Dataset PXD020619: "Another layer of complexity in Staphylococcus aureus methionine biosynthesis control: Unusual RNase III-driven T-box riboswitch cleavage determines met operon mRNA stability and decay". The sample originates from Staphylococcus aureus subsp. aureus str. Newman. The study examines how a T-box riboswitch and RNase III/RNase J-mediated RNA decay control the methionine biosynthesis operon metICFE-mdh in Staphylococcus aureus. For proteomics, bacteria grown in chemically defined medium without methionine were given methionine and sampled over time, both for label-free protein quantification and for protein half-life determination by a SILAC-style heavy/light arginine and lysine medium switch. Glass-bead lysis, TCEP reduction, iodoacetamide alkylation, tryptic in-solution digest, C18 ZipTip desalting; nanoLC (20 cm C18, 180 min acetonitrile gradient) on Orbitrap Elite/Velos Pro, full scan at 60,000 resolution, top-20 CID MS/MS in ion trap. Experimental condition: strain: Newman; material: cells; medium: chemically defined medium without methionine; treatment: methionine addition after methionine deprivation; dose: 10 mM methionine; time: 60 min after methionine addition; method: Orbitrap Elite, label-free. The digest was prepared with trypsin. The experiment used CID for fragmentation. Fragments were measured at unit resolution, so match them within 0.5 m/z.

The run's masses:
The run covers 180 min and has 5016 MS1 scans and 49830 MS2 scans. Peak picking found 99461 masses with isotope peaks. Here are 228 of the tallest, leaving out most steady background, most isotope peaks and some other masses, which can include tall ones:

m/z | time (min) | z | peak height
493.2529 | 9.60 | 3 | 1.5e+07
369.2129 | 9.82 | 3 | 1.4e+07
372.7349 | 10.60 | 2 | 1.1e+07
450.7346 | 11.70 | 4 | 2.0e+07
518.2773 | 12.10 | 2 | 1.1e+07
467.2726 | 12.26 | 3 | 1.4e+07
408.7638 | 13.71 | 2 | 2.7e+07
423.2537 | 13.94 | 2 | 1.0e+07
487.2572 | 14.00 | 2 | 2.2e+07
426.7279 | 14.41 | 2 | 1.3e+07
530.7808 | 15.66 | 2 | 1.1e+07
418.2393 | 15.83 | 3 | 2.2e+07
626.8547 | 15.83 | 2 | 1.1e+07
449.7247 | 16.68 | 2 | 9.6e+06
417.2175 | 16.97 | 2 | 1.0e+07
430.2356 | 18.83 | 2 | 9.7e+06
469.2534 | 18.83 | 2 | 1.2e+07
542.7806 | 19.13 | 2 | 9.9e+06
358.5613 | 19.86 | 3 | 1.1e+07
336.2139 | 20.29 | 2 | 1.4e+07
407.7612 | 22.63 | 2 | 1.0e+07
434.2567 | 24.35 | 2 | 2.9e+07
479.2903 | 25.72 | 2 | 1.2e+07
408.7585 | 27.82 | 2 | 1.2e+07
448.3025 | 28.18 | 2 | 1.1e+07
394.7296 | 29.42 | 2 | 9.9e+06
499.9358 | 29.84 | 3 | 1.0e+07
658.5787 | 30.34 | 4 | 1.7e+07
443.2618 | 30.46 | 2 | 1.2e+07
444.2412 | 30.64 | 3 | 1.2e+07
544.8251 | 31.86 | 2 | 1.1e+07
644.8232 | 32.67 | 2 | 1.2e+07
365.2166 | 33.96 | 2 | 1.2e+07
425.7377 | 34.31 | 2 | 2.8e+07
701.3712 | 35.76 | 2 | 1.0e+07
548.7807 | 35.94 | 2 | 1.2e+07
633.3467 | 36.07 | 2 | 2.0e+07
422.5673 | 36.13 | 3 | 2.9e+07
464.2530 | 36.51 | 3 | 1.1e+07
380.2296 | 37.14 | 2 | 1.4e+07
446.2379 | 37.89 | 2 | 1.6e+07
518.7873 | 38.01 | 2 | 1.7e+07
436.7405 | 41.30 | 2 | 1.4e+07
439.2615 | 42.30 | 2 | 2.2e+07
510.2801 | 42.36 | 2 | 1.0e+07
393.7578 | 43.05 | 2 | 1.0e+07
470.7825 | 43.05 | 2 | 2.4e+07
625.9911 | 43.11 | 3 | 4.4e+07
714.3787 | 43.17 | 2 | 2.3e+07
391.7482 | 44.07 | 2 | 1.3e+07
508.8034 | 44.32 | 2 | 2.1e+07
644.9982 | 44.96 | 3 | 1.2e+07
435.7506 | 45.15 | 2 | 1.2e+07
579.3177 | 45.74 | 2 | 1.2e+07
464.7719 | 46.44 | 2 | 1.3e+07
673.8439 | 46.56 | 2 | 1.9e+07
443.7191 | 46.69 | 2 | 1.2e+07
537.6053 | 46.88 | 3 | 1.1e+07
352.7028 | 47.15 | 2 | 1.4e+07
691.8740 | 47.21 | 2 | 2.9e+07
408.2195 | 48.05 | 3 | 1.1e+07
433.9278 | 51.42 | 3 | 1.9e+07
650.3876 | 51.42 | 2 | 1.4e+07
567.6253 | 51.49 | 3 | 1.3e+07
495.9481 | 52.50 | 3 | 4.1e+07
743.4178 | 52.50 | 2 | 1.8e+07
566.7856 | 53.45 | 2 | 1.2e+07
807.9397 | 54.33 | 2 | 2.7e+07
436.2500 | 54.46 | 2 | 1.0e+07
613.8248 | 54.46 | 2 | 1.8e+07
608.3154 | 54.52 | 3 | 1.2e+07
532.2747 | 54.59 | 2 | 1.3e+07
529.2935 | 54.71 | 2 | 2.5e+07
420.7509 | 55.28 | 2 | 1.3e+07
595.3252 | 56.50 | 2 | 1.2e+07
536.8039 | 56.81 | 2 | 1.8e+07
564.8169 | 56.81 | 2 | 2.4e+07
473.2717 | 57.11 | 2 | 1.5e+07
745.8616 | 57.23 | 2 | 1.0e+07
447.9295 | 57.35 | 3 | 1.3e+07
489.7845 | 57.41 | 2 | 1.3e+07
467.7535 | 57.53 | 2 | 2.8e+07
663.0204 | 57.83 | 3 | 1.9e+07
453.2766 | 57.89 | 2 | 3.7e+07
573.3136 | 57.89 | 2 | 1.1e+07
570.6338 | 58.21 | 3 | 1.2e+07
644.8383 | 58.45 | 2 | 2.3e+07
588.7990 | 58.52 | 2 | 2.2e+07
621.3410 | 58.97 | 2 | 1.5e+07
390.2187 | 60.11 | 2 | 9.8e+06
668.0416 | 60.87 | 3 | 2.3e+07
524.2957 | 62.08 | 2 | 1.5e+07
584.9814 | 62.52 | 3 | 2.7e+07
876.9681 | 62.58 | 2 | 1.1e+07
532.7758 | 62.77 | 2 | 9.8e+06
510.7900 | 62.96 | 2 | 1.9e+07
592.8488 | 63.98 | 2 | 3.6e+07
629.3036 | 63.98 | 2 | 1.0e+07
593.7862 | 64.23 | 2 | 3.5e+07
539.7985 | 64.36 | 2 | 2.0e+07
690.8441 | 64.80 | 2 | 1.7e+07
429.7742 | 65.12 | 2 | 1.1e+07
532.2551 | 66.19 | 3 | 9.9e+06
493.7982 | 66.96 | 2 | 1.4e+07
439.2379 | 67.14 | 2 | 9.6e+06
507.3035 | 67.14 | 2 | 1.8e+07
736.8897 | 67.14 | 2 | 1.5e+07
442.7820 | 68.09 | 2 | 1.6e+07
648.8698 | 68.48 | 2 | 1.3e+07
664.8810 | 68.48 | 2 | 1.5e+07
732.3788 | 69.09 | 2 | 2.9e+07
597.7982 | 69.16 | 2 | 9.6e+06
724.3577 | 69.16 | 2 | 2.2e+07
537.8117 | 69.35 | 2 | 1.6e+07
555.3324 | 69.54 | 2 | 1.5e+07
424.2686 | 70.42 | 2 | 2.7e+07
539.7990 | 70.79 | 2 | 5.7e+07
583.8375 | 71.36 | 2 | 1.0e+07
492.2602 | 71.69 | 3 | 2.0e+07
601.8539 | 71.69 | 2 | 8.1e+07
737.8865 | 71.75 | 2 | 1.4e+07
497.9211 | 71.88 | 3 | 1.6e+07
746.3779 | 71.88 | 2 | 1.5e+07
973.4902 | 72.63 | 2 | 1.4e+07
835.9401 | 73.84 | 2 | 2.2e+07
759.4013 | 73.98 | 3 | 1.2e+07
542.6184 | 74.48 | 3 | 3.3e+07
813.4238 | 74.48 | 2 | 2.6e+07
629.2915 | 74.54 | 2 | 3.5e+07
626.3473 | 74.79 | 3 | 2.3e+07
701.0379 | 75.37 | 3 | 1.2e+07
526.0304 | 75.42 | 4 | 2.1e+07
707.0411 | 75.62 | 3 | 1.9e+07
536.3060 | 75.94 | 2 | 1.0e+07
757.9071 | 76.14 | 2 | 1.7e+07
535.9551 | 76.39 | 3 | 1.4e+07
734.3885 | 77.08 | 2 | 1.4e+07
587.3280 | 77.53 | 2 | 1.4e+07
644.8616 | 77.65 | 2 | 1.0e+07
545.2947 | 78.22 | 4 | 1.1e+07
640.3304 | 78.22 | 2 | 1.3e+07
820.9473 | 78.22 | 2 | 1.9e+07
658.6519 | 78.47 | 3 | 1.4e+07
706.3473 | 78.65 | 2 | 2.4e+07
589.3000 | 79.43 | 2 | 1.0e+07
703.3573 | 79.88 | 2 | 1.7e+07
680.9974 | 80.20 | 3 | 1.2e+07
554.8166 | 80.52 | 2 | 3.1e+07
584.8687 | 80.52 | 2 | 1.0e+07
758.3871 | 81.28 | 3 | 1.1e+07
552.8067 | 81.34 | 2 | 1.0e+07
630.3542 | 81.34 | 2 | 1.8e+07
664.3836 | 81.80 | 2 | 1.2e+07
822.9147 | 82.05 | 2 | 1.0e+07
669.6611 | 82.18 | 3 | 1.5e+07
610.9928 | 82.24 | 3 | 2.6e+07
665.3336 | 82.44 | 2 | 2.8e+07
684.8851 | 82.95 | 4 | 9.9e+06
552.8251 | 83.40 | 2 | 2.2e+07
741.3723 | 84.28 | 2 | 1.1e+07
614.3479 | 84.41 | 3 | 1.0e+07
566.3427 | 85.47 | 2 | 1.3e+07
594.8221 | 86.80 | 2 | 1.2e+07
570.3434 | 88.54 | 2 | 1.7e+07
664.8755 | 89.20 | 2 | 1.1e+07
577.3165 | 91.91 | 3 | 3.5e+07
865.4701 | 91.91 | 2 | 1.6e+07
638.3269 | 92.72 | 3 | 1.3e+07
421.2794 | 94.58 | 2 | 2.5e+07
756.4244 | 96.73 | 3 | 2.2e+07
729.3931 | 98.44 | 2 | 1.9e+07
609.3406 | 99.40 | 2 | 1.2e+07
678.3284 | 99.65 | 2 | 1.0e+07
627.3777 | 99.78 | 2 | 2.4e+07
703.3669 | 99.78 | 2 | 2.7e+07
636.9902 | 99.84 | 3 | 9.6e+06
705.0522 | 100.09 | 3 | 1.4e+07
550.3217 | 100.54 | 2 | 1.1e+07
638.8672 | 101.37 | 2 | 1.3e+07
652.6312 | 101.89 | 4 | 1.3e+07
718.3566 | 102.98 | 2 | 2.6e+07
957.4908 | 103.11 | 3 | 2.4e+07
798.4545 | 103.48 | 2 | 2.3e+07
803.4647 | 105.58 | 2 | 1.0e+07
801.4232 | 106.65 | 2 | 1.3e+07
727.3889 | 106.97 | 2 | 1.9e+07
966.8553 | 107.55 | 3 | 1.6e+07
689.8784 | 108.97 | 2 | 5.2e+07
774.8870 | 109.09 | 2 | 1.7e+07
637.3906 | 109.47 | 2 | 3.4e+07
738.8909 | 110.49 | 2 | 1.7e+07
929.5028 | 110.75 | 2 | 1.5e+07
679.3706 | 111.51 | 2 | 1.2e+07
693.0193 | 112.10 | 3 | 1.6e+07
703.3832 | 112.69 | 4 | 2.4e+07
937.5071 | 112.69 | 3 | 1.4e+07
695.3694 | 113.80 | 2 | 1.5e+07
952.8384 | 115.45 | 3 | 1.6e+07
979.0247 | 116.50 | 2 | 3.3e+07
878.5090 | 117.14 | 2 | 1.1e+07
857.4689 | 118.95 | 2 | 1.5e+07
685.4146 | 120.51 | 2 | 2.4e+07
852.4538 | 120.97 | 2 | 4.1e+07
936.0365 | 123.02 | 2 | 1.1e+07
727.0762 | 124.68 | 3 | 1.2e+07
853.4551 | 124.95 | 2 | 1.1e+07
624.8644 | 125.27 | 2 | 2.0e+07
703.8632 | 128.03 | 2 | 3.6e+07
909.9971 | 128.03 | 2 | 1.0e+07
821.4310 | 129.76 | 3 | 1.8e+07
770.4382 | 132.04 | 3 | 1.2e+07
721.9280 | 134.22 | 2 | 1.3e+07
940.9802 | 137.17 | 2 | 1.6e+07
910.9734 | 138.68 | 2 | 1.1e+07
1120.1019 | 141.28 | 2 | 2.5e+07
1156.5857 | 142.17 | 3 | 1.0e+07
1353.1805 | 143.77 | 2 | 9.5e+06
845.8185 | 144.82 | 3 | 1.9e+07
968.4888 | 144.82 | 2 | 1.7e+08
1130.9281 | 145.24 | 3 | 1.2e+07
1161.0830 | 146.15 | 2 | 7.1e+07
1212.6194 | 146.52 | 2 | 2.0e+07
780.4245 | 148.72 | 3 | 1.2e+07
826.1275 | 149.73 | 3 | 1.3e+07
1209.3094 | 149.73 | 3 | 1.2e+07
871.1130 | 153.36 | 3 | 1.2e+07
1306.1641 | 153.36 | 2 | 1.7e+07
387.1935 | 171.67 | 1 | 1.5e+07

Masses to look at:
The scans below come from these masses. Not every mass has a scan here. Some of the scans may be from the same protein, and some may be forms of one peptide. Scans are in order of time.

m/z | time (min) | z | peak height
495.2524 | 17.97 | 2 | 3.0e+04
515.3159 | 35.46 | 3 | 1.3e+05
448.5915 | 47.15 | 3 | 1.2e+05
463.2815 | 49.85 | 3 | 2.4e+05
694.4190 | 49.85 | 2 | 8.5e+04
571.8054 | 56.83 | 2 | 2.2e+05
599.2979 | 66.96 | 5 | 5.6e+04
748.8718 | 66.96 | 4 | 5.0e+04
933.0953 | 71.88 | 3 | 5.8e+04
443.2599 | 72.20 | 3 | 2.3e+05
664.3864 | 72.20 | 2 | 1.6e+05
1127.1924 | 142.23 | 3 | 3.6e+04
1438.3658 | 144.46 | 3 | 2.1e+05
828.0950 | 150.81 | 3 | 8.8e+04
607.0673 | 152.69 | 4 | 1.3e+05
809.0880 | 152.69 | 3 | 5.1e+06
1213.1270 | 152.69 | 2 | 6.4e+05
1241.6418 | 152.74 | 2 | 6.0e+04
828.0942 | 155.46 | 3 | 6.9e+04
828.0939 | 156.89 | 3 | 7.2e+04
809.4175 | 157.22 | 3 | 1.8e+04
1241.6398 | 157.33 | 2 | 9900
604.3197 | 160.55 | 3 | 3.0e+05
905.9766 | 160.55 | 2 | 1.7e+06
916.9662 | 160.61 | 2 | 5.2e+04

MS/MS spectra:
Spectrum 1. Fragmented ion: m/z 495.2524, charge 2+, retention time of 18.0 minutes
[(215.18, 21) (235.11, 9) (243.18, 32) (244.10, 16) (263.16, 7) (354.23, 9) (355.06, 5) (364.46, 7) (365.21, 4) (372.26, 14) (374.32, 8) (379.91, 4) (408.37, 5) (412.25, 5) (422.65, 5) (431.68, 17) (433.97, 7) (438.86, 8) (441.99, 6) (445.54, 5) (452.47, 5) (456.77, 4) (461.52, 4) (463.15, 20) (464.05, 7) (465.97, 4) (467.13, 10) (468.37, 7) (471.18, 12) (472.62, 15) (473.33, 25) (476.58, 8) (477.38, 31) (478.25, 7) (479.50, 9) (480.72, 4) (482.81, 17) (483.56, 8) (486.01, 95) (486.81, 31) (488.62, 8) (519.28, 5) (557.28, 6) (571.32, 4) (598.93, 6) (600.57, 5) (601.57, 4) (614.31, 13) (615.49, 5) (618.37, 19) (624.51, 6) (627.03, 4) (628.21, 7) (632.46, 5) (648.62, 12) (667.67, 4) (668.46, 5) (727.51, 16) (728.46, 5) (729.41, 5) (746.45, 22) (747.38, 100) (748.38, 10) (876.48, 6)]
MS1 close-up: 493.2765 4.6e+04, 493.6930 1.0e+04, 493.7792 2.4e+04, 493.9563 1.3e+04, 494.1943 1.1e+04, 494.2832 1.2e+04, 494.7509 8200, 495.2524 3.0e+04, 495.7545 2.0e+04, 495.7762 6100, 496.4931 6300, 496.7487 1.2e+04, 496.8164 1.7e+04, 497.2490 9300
Peak identities:
747.38 → y6
486.01 → p-H2O++
243.18 → b2
746.45 → b6
215.18 → a2
618.37 → y5
372.26 → b3 or y3
471.18 → y4
748.38 → y6 13C
354.23 → b3-H2O or y3-H2O
374.32 → y6++
876.48 → y7
519.28 → b4
Ranked matches: {"LEEM[Oxidation]VQPK": "almost certain"}
Source protein: Ribosome-binding ATPase YchF (ychF, A0A0H3K6X1)

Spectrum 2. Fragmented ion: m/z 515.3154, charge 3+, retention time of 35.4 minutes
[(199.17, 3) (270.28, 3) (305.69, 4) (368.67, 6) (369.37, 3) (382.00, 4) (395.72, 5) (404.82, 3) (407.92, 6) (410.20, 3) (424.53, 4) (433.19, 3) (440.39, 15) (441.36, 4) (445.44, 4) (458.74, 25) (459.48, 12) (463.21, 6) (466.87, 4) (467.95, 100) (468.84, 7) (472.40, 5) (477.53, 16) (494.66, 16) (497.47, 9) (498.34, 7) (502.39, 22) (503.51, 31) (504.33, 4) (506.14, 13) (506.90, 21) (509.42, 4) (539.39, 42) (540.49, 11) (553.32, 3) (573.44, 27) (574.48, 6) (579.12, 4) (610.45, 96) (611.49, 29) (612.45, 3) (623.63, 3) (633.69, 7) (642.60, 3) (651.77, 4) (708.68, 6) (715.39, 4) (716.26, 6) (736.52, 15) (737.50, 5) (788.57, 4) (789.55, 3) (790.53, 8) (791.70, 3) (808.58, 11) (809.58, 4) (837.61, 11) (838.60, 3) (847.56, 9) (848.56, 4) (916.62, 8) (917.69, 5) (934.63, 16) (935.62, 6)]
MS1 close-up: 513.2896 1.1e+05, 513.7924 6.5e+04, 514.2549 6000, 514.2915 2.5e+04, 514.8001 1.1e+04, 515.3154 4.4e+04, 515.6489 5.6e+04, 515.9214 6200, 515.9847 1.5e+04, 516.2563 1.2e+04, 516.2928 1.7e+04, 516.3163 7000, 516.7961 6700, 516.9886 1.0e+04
Peak identities:
467.95 → y9++
610.45 → b6
539.39 → b5
503.51 → y10++
611.49 → b6 13C
573.44 → y6
502.39 → y5
934.63 → y9
477.53 → b9-H2O++
440.39 → b4
736.52 → y7
837.61 → y8
808.58 → b8
540.49 → b5 13C
790.53 → b8-H2O
916.62 → y9-H2O
935.62 → y9 13C
574.48 → y6 13C
737.50 → y7 13C
917.69 → y9-H2O 13C
809.58 → b8 13C
445.44 → y4
441.36 → b4 13C
791.70 → b8-H2O 13C
270.28 → b2
404.82 → b8++
838.60 → y8 13C
Ranked matches: {"RIAVVAPTYAGGLKK": "almost certain"}
Source protein: Iron compound ABC transporter, iron compound-binding protein (NWMN_2185, A0A0H3KA04)

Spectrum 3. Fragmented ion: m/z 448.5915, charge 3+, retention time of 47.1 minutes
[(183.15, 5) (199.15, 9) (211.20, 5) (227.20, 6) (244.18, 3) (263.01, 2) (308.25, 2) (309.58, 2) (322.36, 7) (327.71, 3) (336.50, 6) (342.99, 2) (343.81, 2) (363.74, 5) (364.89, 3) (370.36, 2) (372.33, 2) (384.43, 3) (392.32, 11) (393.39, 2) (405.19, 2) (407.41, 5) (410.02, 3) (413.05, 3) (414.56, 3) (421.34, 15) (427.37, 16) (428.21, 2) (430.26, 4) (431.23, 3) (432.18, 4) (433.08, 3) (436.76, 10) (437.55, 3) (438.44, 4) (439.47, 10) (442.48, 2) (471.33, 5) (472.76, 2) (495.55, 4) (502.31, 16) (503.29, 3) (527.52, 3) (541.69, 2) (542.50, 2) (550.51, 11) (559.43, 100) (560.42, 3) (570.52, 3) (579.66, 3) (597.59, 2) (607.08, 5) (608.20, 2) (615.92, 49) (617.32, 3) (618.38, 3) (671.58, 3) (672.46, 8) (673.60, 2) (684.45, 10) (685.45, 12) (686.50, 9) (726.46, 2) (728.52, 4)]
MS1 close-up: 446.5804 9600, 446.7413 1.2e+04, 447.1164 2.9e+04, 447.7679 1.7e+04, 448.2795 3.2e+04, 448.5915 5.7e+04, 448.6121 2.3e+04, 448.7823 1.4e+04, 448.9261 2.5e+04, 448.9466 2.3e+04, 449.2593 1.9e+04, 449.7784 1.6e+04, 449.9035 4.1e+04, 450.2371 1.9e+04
Peak identities:
559.43 → y9++
615.92 → y10++
550.51 → y9-H2O++ or b9++
199.15 → a2
471.33 → y4
618.38 → y5
244.18 → y2
372.33 → y3
726.46 → b6
Ranked matches: {"LLKLEEM[Oxidation]VQPK": "more likely than not", "LIKLEEM[Oxidation]VQPK": "less likely"}
I/L variants: identical fragment masses.
Source protein: Ribosome-binding ATPase YchF (ychF, A0A0H3K6X1)

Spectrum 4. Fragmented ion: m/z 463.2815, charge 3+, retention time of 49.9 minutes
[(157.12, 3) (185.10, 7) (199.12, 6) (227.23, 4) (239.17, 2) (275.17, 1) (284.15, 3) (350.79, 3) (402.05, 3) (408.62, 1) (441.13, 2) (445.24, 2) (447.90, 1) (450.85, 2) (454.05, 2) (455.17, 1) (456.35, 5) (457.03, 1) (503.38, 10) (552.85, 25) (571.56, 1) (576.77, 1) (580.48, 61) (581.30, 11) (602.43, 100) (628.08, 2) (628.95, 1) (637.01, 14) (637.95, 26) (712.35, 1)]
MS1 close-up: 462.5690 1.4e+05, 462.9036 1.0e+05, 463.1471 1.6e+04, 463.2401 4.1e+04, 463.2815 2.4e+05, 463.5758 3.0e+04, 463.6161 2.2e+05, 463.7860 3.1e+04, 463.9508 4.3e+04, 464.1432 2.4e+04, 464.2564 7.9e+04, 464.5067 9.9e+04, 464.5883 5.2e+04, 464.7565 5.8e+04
Peak identities:
602.43 → y12++
637.95 → y13++
552.85 → y11++
503.38 → y10++
185.10 → b2
157.12 → a2
402.05 → y12+++
284.15 → b3
Ranked matches: {"IAVVAPTYAGGLKK": "almost certain"}
Source protein: Iron compound ABC transporter, iron compound-binding protein (NWMN_2185, A0A0H3KA04)

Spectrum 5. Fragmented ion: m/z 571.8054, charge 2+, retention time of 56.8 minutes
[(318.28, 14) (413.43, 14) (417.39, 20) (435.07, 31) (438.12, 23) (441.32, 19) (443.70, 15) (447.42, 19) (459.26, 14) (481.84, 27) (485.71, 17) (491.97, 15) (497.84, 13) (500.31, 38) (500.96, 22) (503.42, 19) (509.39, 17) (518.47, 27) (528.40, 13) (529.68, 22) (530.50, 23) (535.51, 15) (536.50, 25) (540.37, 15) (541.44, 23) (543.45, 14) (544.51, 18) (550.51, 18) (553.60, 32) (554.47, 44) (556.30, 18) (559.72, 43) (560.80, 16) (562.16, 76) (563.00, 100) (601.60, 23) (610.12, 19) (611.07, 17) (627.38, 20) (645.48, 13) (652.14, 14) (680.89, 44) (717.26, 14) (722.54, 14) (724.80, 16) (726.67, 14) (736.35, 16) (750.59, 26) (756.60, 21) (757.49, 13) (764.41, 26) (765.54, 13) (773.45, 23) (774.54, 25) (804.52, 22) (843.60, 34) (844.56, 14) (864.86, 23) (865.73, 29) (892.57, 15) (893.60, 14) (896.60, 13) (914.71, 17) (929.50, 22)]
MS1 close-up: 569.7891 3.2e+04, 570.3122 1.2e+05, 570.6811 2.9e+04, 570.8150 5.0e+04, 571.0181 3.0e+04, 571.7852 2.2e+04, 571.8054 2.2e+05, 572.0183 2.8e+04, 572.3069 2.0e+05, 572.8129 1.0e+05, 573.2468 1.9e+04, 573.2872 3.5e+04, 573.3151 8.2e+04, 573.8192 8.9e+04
Peak identities: nothing assigned
Ranked matches: unassigned

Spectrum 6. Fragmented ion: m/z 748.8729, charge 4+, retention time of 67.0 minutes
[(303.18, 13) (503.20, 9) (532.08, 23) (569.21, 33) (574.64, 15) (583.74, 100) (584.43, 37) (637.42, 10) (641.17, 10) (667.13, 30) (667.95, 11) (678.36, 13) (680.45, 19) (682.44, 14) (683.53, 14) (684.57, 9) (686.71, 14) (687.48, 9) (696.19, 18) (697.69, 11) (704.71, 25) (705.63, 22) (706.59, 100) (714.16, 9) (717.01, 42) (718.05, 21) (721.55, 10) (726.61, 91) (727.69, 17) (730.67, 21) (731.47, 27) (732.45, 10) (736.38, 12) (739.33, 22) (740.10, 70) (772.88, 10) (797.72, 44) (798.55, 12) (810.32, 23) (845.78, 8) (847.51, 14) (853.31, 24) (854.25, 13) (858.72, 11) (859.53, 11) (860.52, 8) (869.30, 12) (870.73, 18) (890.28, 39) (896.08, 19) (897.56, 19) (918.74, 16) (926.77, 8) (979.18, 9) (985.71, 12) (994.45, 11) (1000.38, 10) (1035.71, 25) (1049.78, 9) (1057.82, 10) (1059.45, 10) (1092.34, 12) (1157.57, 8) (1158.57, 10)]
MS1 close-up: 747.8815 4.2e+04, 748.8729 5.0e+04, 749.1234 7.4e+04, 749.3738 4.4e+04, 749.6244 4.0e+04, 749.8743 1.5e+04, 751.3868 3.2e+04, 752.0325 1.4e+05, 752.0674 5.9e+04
Peak identities:
740.10 → b13-H2O++ or y12-H2O++
797.72 → y13++
569.21 → y4
1035.71 → b18++
810.32 → y6 or y20+++
918.74 → y15++
682.44 → y5
303.18 → y2
678.36 → b6
1092.34 → b19++
994.45 → b9
1057.82 → y17++
1000.38 → y16++
1157.57 → b10
Ranked matches: {"GLHQEISNDYLEPHHDALIQLHEQR": "almost certain"}
Source protein: Inositol-1-monophosphatase family protein (NWMN_0973, A0A0H3K837)

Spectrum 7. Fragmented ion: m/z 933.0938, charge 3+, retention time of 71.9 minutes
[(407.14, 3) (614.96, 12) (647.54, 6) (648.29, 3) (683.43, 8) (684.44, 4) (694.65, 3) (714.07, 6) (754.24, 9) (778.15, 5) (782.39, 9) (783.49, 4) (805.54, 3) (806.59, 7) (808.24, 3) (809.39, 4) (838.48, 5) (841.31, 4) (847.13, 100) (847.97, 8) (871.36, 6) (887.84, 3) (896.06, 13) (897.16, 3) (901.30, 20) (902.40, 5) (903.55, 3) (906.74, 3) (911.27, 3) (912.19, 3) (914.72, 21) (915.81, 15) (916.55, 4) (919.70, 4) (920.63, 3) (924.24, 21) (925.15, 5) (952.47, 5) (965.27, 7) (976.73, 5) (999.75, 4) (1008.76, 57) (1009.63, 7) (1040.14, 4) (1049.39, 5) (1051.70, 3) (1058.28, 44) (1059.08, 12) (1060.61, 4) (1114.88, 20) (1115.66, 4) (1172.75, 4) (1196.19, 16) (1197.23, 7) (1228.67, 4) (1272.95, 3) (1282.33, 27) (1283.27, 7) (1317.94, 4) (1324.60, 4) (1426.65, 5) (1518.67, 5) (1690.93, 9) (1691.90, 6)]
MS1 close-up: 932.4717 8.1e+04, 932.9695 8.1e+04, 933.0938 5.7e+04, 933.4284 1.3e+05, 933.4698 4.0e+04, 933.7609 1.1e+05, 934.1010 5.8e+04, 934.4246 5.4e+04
Peak identities:
1008.76 → y18++ or b19++
1058.28 → y19++
1282.33 → y23++
914.72 → y16++
1114.88 → y20++
1196.19 → y21++
614.96 → y10++
782.39 → y6 or b7
683.43 → b6
806.59 → y14++
714.07 → y12++
1426.65 → y12
952.47 → b9-H2O
778.15 → y13++
1228.67 → y10
684.44 → b6 13C
407.14 → b4
911.27 → y7
Ranked matches: {"YAGDYIVSTSEGKPTPGYESTNM[Oxidation]WK": "almost certain"}
Source protein: Iron compound ABC transporter, iron compound-binding protein (NWMN_2185, A0A0H3KA04)

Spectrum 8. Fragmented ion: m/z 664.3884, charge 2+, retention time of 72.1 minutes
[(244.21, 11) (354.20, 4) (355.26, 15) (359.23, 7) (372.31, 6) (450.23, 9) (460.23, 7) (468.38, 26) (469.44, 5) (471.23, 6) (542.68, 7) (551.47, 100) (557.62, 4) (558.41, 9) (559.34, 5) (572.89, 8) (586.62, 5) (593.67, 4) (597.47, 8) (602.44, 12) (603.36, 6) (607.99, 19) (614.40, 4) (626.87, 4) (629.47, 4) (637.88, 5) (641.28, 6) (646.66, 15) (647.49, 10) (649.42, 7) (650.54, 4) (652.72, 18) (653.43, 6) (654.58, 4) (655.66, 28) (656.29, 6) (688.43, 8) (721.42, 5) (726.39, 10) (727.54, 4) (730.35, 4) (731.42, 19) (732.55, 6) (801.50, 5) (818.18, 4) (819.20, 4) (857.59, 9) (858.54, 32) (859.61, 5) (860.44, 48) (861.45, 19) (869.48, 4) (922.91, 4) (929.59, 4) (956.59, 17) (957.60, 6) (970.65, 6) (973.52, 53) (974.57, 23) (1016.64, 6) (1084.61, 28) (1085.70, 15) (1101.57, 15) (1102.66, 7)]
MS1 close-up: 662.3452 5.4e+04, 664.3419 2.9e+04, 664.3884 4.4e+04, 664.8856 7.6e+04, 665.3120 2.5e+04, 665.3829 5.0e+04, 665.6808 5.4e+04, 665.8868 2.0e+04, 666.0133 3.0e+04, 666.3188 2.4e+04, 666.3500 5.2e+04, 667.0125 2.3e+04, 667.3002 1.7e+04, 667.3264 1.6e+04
Compared with scan 1, the neutral mass is about 338.27 Da heavier. Shared peaks include that scan's y4. Shifted by that mass: that scan's b4 to 857.59 (b7 here), b6 to 1084.61 (b9 here).
Peak identities:
551.47 → y9++
973.52 → y8
860.44 → y7
1084.61 → b9
655.66 → p-H2O++
468.38 → b4
974.57 → y8 13C
861.45 → y7 13C
607.99 → y10++
731.42 → y6
956.59 → b8
1101.57 → y9
355.26 → b3
1085.70 → b9 13C
602.44 → y5
244.21 → y2
726.39 → b6
857.59 → b7
450.23 → b4-H2O
597.47 → b5
1102.66 → y9 13C
957.60 → b8 13C
732.55 → y6 13C
372.31 → y3
471.23 → y4
469.44 → b4 13C
354.20 → y3-H2O
727.54 → b6 13C
Ranked matches: {"LLKLEEMVQPK": "more likely than not", "LIKLEEMVQPK": "less likely"}
I/L variants: identical fragment masses.
Source protein: Ribosome-binding ATPase YchF (ychF, A0A0H3K6X1)

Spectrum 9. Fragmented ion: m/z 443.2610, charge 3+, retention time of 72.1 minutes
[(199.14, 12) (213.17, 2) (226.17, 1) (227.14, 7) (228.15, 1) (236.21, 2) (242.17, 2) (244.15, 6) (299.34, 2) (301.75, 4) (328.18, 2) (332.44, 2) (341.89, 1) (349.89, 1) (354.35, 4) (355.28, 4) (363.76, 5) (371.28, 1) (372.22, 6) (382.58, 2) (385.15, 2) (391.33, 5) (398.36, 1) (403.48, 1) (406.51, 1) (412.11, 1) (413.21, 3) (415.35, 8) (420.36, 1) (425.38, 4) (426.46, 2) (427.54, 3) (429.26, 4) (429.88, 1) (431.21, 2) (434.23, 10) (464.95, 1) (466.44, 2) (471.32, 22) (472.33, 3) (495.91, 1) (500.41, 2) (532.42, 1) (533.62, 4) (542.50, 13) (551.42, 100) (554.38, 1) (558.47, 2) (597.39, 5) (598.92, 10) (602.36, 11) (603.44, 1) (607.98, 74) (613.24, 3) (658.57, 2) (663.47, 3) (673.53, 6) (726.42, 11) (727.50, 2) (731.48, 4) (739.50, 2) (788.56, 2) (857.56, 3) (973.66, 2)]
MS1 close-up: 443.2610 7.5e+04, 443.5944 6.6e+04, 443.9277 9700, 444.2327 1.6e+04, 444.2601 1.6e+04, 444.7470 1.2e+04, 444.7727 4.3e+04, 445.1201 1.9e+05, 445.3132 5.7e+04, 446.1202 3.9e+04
Peak identities:
551.42 → y9++
607.98 → y10++
471.32 → y4
199.14 → a2
602.36 → y5
726.42 → b6
598.92 → y10-H2O++
372.22 → y3
244.15 → y2
363.76 → b6++
597.39 → b5
301.75 → y5++
429.26 → b7++
731.48 → y6
472.33 → y4 13C
857.56 → b7
236.21 → y4++
299.34 → b5++
727.50 → b6 13C
603.44 → y5 13C
Ranked matches: {"LLKLEEMVQPK": "more likely than not", "LIKLEEMVQPK": "less likely"}
I/L variants: identical fragment masses.
Source protein: Ribosome-binding ATPase YchF (ychF, A0A0H3K6X1)

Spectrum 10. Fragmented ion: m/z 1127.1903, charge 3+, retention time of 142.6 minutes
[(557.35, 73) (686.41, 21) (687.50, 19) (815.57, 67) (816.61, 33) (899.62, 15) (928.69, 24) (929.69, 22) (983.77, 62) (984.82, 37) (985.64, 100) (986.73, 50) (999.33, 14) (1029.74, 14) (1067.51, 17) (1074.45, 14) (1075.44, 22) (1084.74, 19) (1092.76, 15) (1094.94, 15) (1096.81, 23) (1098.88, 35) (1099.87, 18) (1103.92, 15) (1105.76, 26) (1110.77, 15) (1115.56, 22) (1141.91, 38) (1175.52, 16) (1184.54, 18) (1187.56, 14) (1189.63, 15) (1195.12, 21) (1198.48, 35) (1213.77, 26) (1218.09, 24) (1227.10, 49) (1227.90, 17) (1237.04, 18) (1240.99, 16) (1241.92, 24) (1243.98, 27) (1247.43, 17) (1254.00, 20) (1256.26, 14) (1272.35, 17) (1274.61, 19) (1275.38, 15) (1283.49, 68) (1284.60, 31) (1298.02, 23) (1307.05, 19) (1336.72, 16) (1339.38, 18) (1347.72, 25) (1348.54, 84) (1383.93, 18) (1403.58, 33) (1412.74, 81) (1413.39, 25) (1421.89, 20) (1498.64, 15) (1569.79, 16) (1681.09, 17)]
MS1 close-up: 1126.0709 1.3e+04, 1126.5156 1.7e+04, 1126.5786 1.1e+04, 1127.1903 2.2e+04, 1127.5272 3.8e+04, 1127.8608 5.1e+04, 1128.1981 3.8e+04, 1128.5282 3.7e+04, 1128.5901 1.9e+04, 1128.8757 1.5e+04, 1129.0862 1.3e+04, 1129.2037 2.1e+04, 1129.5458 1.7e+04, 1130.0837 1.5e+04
Peak identities:
985.64 → y9
1348.54 → y23++
557.35 → y5
1283.49 → b22++
815.57 → y7
986.73 → y9 13C
1141.91 → b19++
1198.48 → b20++
1098.88 → y10
816.61 → y7 13C
1213.77 → y11
1347.72 → b23++
928.69 → y8
1298.02 → y22++
686.41 → y6
1099.87 → y10 13C
1383.93 → y24++
899.62 → b8
Ranked matches: {"IEEEIATLDDEDKEM[Oxidation]FLEDLGIEEPGLDR": "highly likely"}
Source protein: Ribosome-binding ATPase YchF (ychF, A0A0H3K6X1)

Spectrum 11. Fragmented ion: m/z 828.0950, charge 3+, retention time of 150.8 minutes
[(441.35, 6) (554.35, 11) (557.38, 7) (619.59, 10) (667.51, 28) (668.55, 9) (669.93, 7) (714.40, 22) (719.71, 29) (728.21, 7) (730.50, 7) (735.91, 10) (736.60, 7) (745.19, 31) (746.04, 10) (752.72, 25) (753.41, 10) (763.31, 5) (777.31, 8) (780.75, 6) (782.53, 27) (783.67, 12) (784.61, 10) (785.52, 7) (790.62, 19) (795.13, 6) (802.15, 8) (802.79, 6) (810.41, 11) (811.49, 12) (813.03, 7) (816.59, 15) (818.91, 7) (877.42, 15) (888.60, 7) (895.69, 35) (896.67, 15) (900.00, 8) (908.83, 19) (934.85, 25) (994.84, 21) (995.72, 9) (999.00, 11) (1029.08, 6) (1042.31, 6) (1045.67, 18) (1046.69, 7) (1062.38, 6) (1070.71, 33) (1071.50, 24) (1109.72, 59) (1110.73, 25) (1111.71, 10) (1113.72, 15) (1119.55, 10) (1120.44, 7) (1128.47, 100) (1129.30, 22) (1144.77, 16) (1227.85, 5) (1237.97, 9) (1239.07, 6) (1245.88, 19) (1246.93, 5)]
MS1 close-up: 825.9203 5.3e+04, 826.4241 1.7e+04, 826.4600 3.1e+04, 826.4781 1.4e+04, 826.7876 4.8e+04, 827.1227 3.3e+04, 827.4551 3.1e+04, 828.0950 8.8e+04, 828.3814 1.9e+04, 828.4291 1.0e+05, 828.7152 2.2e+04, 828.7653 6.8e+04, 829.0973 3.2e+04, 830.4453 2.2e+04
Peak identities:
1128.47 → y20++
1109.72 → y9
895.69 → y7
1070.71 → y19++
745.19 → b14++
719.71 → y12++
667.51 → y5
782.53 → y6
934.85 → y16++
752.72 → y20+++
1110.73 → y9 13C
994.84 → y8
1245.88 → b12
908.83 → b17++
1045.67 → b10
1144.77 → b11
877.42 → y15++
896.67 → y7 13C
783.67 → y6 13C
554.35 → y4
999.00 → y17++
619.59 → y10++
995.72 → y8 13C
668.55 → y5 13C
1237.97 → y10
777.31 → y13++
730.50 → b7
1046.69 → b10 13C
1042.31 → y18++
441.35 → y3
1239.07 → y10 13C
1246.93 → b12 13C
1227.85 → b12-H2O
Ranked matches: {"NIDGSKDISDVTKDVIDILDH[Carbamidomethyl]L": "about even", "NIDGSKDISDVTKDVIDILD[Carbamidomethyl]HL": "less likely"}
The doubt is over which residue is modified.
Source protein: Adenylate kinase (adk, P65201), if the peptide is right

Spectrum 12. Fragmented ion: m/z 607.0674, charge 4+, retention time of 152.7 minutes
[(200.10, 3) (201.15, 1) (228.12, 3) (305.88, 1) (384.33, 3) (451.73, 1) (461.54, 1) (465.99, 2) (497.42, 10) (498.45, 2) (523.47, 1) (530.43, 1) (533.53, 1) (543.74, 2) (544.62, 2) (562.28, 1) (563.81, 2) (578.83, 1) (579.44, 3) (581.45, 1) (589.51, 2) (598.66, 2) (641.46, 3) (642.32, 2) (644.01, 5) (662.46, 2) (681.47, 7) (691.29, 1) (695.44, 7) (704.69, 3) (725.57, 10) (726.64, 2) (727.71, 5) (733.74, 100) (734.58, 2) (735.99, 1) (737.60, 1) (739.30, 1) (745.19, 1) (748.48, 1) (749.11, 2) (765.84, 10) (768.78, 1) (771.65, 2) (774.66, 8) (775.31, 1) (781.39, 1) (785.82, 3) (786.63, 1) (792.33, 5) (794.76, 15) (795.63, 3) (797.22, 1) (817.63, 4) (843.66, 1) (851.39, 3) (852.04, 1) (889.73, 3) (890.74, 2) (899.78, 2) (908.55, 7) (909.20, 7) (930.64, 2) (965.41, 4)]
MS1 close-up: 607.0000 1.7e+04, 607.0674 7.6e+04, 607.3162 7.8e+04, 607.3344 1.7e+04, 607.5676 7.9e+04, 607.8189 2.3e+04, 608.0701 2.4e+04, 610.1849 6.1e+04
Peak identities:
733.74 → y20+++
794.76 → b15++
725.57 → y6
765.84 → b21+++ or y21-NH3+++
497.42 → y4
908.55 → b17++
792.33 → y14++
965.41 → b18++
384.33 → y3
228.12 → b2
726.64 → y6 13C
498.45 → y4 13C
Ranked matches: {"NIDGSKDISDVTKDVIDILDHL": "almost certain"}
Source protein: Adenylate kinase (adk, P65201)

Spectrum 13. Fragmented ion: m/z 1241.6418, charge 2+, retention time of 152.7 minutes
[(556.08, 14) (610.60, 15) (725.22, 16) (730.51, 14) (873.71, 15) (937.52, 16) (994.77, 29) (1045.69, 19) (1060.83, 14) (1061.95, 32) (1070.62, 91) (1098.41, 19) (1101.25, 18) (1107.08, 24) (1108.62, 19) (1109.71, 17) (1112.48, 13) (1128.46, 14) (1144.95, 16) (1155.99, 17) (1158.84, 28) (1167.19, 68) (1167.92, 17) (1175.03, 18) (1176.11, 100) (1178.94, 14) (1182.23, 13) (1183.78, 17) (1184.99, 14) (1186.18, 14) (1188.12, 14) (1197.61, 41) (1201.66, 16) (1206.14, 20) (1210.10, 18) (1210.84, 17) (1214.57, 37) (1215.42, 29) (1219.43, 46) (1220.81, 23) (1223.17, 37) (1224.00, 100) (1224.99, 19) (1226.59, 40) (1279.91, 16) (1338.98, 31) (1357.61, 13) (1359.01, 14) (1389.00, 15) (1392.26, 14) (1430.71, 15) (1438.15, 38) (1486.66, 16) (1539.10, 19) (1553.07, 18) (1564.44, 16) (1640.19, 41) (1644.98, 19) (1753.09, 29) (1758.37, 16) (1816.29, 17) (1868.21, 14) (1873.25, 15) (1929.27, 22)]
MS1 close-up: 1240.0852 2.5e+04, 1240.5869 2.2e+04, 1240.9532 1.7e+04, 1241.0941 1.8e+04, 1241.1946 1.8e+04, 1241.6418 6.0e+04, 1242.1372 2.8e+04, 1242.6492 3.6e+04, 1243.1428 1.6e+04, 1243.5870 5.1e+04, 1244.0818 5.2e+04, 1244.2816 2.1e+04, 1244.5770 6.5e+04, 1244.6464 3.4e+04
Peak identities: nothing assigned
Ranked matches: none found

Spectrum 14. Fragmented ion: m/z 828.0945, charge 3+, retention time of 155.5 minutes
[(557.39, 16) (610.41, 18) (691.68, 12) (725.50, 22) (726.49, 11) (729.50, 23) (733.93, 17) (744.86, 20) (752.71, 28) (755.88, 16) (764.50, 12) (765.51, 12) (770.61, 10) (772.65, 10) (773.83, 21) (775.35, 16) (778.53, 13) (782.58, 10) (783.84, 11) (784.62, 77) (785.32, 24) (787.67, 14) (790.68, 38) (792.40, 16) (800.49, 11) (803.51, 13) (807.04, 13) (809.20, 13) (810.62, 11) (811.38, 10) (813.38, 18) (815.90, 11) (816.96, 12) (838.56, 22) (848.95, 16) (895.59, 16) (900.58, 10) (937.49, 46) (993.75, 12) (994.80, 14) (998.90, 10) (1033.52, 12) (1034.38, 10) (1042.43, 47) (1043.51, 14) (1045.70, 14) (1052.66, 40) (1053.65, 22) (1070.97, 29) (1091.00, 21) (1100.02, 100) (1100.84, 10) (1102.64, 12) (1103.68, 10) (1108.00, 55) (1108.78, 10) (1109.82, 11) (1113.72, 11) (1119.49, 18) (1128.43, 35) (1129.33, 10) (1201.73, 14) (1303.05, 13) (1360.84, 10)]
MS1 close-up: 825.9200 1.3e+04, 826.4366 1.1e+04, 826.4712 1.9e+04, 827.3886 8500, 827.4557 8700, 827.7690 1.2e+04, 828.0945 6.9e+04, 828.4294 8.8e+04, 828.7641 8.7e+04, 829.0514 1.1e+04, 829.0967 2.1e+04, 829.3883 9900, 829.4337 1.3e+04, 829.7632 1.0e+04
Peak identities:
1100.02 → y20++
784.62 → b21+++
1108.00 → b20++
1042.43 → y19++
1052.66 → y9
725.50 → y6
1053.65 → y9 13C
838.56 → y7
610.41 → y5
1201.73 → b11
1102.64 → b10
993.75 → b18++
726.49 → y6 13C
1103.68 → b10 13C
900.58 → b8
Ranked matches: {"[Carbamidomethyl]-NIDGSKDISDVTKDVIDILDHL": "about even", "NIDGSK[Carbamidomethyl]DISDVTKDVIDILDHL": "less likely", "NIDGSKD[Carbamidomethyl]ISDVTKDVIDILDHL": "less likely"}
The doubt is over which residue is modified.
Source protein: Adenylate kinase (adk, P65201), if the peptide is right

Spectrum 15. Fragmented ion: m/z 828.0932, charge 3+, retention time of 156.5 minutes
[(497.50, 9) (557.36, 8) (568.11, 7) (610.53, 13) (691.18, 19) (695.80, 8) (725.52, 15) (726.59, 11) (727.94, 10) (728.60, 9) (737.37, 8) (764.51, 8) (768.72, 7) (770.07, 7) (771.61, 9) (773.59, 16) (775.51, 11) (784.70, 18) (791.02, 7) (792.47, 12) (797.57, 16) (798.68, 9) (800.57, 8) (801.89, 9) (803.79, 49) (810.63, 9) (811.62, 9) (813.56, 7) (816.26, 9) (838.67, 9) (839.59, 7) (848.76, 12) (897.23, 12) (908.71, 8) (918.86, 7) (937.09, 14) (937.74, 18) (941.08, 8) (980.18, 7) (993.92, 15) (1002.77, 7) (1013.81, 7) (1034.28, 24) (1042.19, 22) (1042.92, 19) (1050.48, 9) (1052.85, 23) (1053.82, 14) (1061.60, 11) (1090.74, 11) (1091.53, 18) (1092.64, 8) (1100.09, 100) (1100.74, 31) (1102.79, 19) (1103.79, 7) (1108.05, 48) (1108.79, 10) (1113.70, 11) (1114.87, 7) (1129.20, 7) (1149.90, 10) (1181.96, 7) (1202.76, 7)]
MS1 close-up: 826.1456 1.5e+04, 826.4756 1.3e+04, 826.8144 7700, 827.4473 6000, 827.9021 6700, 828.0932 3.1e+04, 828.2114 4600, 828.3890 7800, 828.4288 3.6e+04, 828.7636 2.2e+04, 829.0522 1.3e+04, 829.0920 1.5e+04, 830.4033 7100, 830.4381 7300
Compared with scan 12, this peptide measures about 57.02 Da heavier. Recurring here: scan 12's y4 and y6. Shifted by that mass, divided by the ion's charge: that scan's b17++ to 937.09, b18++ to 993.92.
Peak identities:
1108.05 → b20++
1052.85 → y9
1042.19 → y19++
1102.79 → b10
691.18 → y12++
937.74 → y8
773.59 → b14++
725.52 → y6
993.92 → b18++
937.09 → b17++
1053.82 → y9 13C
610.53 → y5
848.76 → y15++
497.50 → y4
1050.48 → b19++
838.67 → y7
764.51 → b14-H2O++
1013.81 → y18++
1103.79 → b10 13C
Ranked matches: {"[Carbamidomethyl]-NIDGSKDISDVTKDVIDILDHL": "about even"}
Source protein: Adenylate kinase (adk, P65201), if the peptide is right

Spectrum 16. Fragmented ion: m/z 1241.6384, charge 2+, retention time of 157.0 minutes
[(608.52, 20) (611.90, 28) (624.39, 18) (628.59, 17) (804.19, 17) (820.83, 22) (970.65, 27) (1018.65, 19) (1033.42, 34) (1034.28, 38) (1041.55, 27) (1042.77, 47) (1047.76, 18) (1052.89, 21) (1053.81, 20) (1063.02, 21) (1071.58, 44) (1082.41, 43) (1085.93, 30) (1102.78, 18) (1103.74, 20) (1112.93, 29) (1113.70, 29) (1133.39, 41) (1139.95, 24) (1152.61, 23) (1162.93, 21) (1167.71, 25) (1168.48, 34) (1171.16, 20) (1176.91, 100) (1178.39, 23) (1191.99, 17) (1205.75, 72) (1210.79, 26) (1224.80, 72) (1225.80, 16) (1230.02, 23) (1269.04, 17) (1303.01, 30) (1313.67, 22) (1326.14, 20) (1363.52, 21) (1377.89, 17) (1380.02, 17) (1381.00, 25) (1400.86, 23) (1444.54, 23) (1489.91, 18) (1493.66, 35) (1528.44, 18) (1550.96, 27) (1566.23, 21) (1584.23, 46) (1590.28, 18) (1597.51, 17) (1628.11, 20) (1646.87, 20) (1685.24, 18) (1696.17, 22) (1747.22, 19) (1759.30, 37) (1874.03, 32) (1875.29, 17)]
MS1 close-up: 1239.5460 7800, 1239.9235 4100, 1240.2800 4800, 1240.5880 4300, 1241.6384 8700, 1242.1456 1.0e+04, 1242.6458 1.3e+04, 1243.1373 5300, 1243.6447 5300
Peak identities: nothing assigned
Ranked matches: no confident match

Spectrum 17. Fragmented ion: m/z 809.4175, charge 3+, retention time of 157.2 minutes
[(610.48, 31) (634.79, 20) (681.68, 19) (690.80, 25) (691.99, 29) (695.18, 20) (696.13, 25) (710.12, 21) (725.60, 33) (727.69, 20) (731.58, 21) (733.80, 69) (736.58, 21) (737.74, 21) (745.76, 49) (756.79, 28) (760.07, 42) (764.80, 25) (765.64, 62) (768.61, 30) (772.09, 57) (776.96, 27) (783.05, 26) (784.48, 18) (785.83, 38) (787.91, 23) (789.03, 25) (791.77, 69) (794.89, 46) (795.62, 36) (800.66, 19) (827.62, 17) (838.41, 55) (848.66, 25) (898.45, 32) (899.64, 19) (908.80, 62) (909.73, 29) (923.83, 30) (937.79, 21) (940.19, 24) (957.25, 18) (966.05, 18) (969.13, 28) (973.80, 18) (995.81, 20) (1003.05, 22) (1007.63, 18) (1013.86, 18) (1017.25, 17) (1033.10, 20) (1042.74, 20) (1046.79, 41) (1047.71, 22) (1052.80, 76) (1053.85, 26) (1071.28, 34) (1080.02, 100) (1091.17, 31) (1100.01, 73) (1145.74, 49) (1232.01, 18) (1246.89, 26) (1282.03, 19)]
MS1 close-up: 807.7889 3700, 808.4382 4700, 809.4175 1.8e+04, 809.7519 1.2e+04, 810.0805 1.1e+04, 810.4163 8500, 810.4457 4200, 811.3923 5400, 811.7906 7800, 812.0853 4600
Against scan 12, the neutral mass is about 0.99 Da heavier. Recurring here: scan 12's b15++, y6 and y20+++.
Peak identities:
1080.02 → b20++
1052.80 → y9
1100.01 → y20++
733.80 → y20+++
838.41 → y7
745.76 → b14++
1145.74 → b11
794.89 → b15++
1046.79 → b10
725.60 → y6
610.48 → y5
1246.89 → b12
1053.85 → y9 13C
848.66 → y15++
1047.71 → b10 13C
937.79 → y8
731.58 → b7
1282.03 → y11
827.62 → b8-NH3
Ranked matches: {"N[Deamidated]IDGSKDISDVTKDVIDILDHL": "about even"}
Source protein: Adenylate kinase (adk, P65201), if the peptide is right

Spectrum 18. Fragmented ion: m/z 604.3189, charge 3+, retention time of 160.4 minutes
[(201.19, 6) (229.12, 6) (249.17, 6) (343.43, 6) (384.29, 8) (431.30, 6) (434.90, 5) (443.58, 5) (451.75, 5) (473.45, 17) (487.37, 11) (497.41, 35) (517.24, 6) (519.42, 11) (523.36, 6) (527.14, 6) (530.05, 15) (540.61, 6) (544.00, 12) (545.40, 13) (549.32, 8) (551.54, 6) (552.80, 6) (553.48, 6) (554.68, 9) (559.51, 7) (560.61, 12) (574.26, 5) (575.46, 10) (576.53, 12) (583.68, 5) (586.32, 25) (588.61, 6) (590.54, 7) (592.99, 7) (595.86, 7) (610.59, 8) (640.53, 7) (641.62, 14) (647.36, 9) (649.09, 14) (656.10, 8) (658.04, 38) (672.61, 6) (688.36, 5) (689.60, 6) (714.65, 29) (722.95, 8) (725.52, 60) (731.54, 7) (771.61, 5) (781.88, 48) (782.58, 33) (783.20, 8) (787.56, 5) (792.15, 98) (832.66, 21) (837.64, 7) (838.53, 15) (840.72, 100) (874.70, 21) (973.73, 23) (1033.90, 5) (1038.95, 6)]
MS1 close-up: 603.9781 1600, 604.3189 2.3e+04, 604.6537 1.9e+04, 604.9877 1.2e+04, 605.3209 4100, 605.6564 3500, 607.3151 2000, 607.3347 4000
Compared with scan 12, this peptide measures about 614.31 Da lighter. The peaks in common include scan 12's y3, y4, y6 and y14++. Moved by the same mass, divided by the ion's charge: scan 12's b15++ to 487.37 (b9++ here), b18++ to 658.04 (b12++ here).
Peak identities:
840.72 → b15++
792.15 → y14++
725.52 → y6
658.04 → b12++
497.41 → y4
714.65 → b13++
973.73 → b9
874.70 → b8
838.53 → y7
641.62 → y11++
649.09 → b12-H2O++
544.00 → b10++
487.37 → b9++
384.29 → y3
783.20 → y14-H2O++
610.59 → y5
431.30 → b4
201.19 → a2
527.14 → y9++
229.12 → b2
Ranked matches: {"DISDVTKDVIDILDHL": "almost certain"}
Source protein: Adenylate kinase (adk, P65201)

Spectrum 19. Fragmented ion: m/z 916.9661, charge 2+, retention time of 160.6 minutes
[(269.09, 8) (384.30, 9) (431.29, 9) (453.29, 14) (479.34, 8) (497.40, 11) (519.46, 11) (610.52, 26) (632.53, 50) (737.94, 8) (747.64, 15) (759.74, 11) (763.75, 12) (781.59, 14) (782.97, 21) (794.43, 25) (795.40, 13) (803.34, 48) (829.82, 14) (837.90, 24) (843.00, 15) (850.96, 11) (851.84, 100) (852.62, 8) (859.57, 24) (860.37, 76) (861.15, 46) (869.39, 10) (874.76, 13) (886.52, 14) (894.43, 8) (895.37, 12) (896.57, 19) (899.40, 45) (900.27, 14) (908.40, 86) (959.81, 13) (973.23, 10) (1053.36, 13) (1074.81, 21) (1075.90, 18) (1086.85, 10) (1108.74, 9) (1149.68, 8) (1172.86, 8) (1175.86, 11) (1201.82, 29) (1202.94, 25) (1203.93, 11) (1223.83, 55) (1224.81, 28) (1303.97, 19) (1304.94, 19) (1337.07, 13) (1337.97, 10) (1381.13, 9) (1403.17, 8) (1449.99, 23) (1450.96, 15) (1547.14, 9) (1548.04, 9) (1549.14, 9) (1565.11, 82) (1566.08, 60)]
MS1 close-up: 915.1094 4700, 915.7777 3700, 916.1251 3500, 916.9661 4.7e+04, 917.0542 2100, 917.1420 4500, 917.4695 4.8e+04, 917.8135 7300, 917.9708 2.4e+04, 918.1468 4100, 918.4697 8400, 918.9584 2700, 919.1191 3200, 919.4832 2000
Compared with scan 18, this peptide measures about 21.98 Da heavier. The peaks in common include scan 18's b4, b8, y3, y4 and y5. Moved by the same mass, divided by the ion's charge: that scan's b15++ to 851.84, y6 to 747.64, y14++ to 803.34.
Peak identities:
851.84 → b15++
908.40 → p-H2O++
1565.11 → b14
1566.08 → b14 13C
1223.83 → b11
803.34 → y14++
1224.81 → b11 13C
610.52 → y5
1449.99 → b13
1074.81 → y9
1303.97 → y11
1304.94 → y11 13C
1075.90 → y9 13C
747.64 → y6
1450.96 → b13 13C
874.76 → b8
959.81 → y8
1337.07 → b12
497.40 → y4
759.74 → b7 or y13++
1337.97 → b12 13C
1086.85 → b10
1547.14 → b14-H2O
431.29 → b4
384.30 → y3
1548.04 → b14-H2O 13C
1403.17 → y12
Ranked matches: {"DISDVTKDVIDILDHL and a sodium ion in place of a proton (+21.982 Da), position not fixed by the fragments": "highly likely"}
Source protein: Adenylate kinase (adk, P65201)

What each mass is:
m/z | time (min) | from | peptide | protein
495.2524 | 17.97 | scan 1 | LEEM[Oxidation]VQPK | ychF
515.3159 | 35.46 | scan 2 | RIAVVAPTYAGGLKK | Iron compound ABC transporter, iron compound-binding protein (A0A0H3KA04)
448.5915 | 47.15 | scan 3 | LLKLEEM[Oxidation]VQPK (I or L uncertain) | ychF
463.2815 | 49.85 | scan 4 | IAVVAPTYAGGLKK | Iron compound ABC transporter, iron compound-binding protein (A0A0H3KA04)
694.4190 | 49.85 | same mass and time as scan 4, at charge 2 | IAVVAPTYAGGLKK | Iron compound ABC transporter, iron compound-binding protein (A0A0H3KA04)
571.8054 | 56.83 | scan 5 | not assigned | -
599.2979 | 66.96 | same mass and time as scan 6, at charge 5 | GLHQEISNDYLEPHHDALIQLHEQR | Inositol-1-monophosphatase family protein (A0A0H3K837)
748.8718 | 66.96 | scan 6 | GLHQEISNDYLEPHHDALIQLHEQR | Inositol-1-monophosphatase family protein (A0A0H3K837)
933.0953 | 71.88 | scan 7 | YAGDYIVSTSEGKPTPGYESTNM[Oxidation]WK | Iron compound ABC transporter, iron compound-binding protein (A0A0H3KA04)
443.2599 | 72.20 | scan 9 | LLKLEEMVQPK (I or L uncertain) | ychF
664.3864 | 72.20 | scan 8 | LLKLEEMVQPK (I or L uncertain) | ychF
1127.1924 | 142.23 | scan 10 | IEEEIATLDDEDKEM[Oxidation]FLEDLGIEEPGLDR | ychF
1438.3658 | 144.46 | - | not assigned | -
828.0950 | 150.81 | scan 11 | NIDGSKDISDVTKDVIDILDH[Carbamidomethyl]L (uncertain) | adk, if the peptide is right
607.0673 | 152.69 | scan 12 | NIDGSKDISDVTKDVIDILDHL | adk
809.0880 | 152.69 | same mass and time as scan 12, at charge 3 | NIDGSKDISDVTKDVIDILDHL | adk
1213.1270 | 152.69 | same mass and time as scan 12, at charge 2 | NIDGSKDISDVTKDVIDILDHL | adk
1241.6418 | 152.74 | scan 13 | not assigned | -
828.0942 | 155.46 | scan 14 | [Carbamidomethyl]-NIDGSKDISDVTKDVIDILDHL (only a guess) | adk, if the peptide is right
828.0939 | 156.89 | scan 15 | [Carbamidomethyl]-NIDGSKDISDVTKDVIDILDHL (uncertain) | adk, if the peptide is right
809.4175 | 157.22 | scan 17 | N[Deamidated]IDGSKDISDVTKDVIDILDHL (uncertain) | adk, if the peptide is right
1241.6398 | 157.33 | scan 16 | not assigned | -
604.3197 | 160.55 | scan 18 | DISDVTKDVIDILDHL | adk
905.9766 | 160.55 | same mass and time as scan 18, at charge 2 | DISDVTKDVIDILDHL | adk
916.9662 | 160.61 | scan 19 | DISDVTKDVIDILDHL and a sodium ion in place of a proton (+21.982 Da), position not fixed by the fragments | adk

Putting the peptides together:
- Scans 1, 3, 8, 9 and 10: 3 peptides of Ribosome-binding ATPase YchF (ychF, A0A0H3K6X1). These scans cover residues 51-61 and 242-270 of its 365 residues.
- Scans 2, 4 and 7: 3 peptides of Iron compound ABC transporter, iron compound-binding protein (NWMN_2185, A0A0H3KA04). These scans cover residues 49-63 and 236-260 of its 302 residues.
- Scans 12, 18 and 19: 2 peptides of Adenylate kinase (adk, P65201). These scans cover residues 194-215 of its 215 residues. Scans 11, 14, 15 and 17 may belong here too.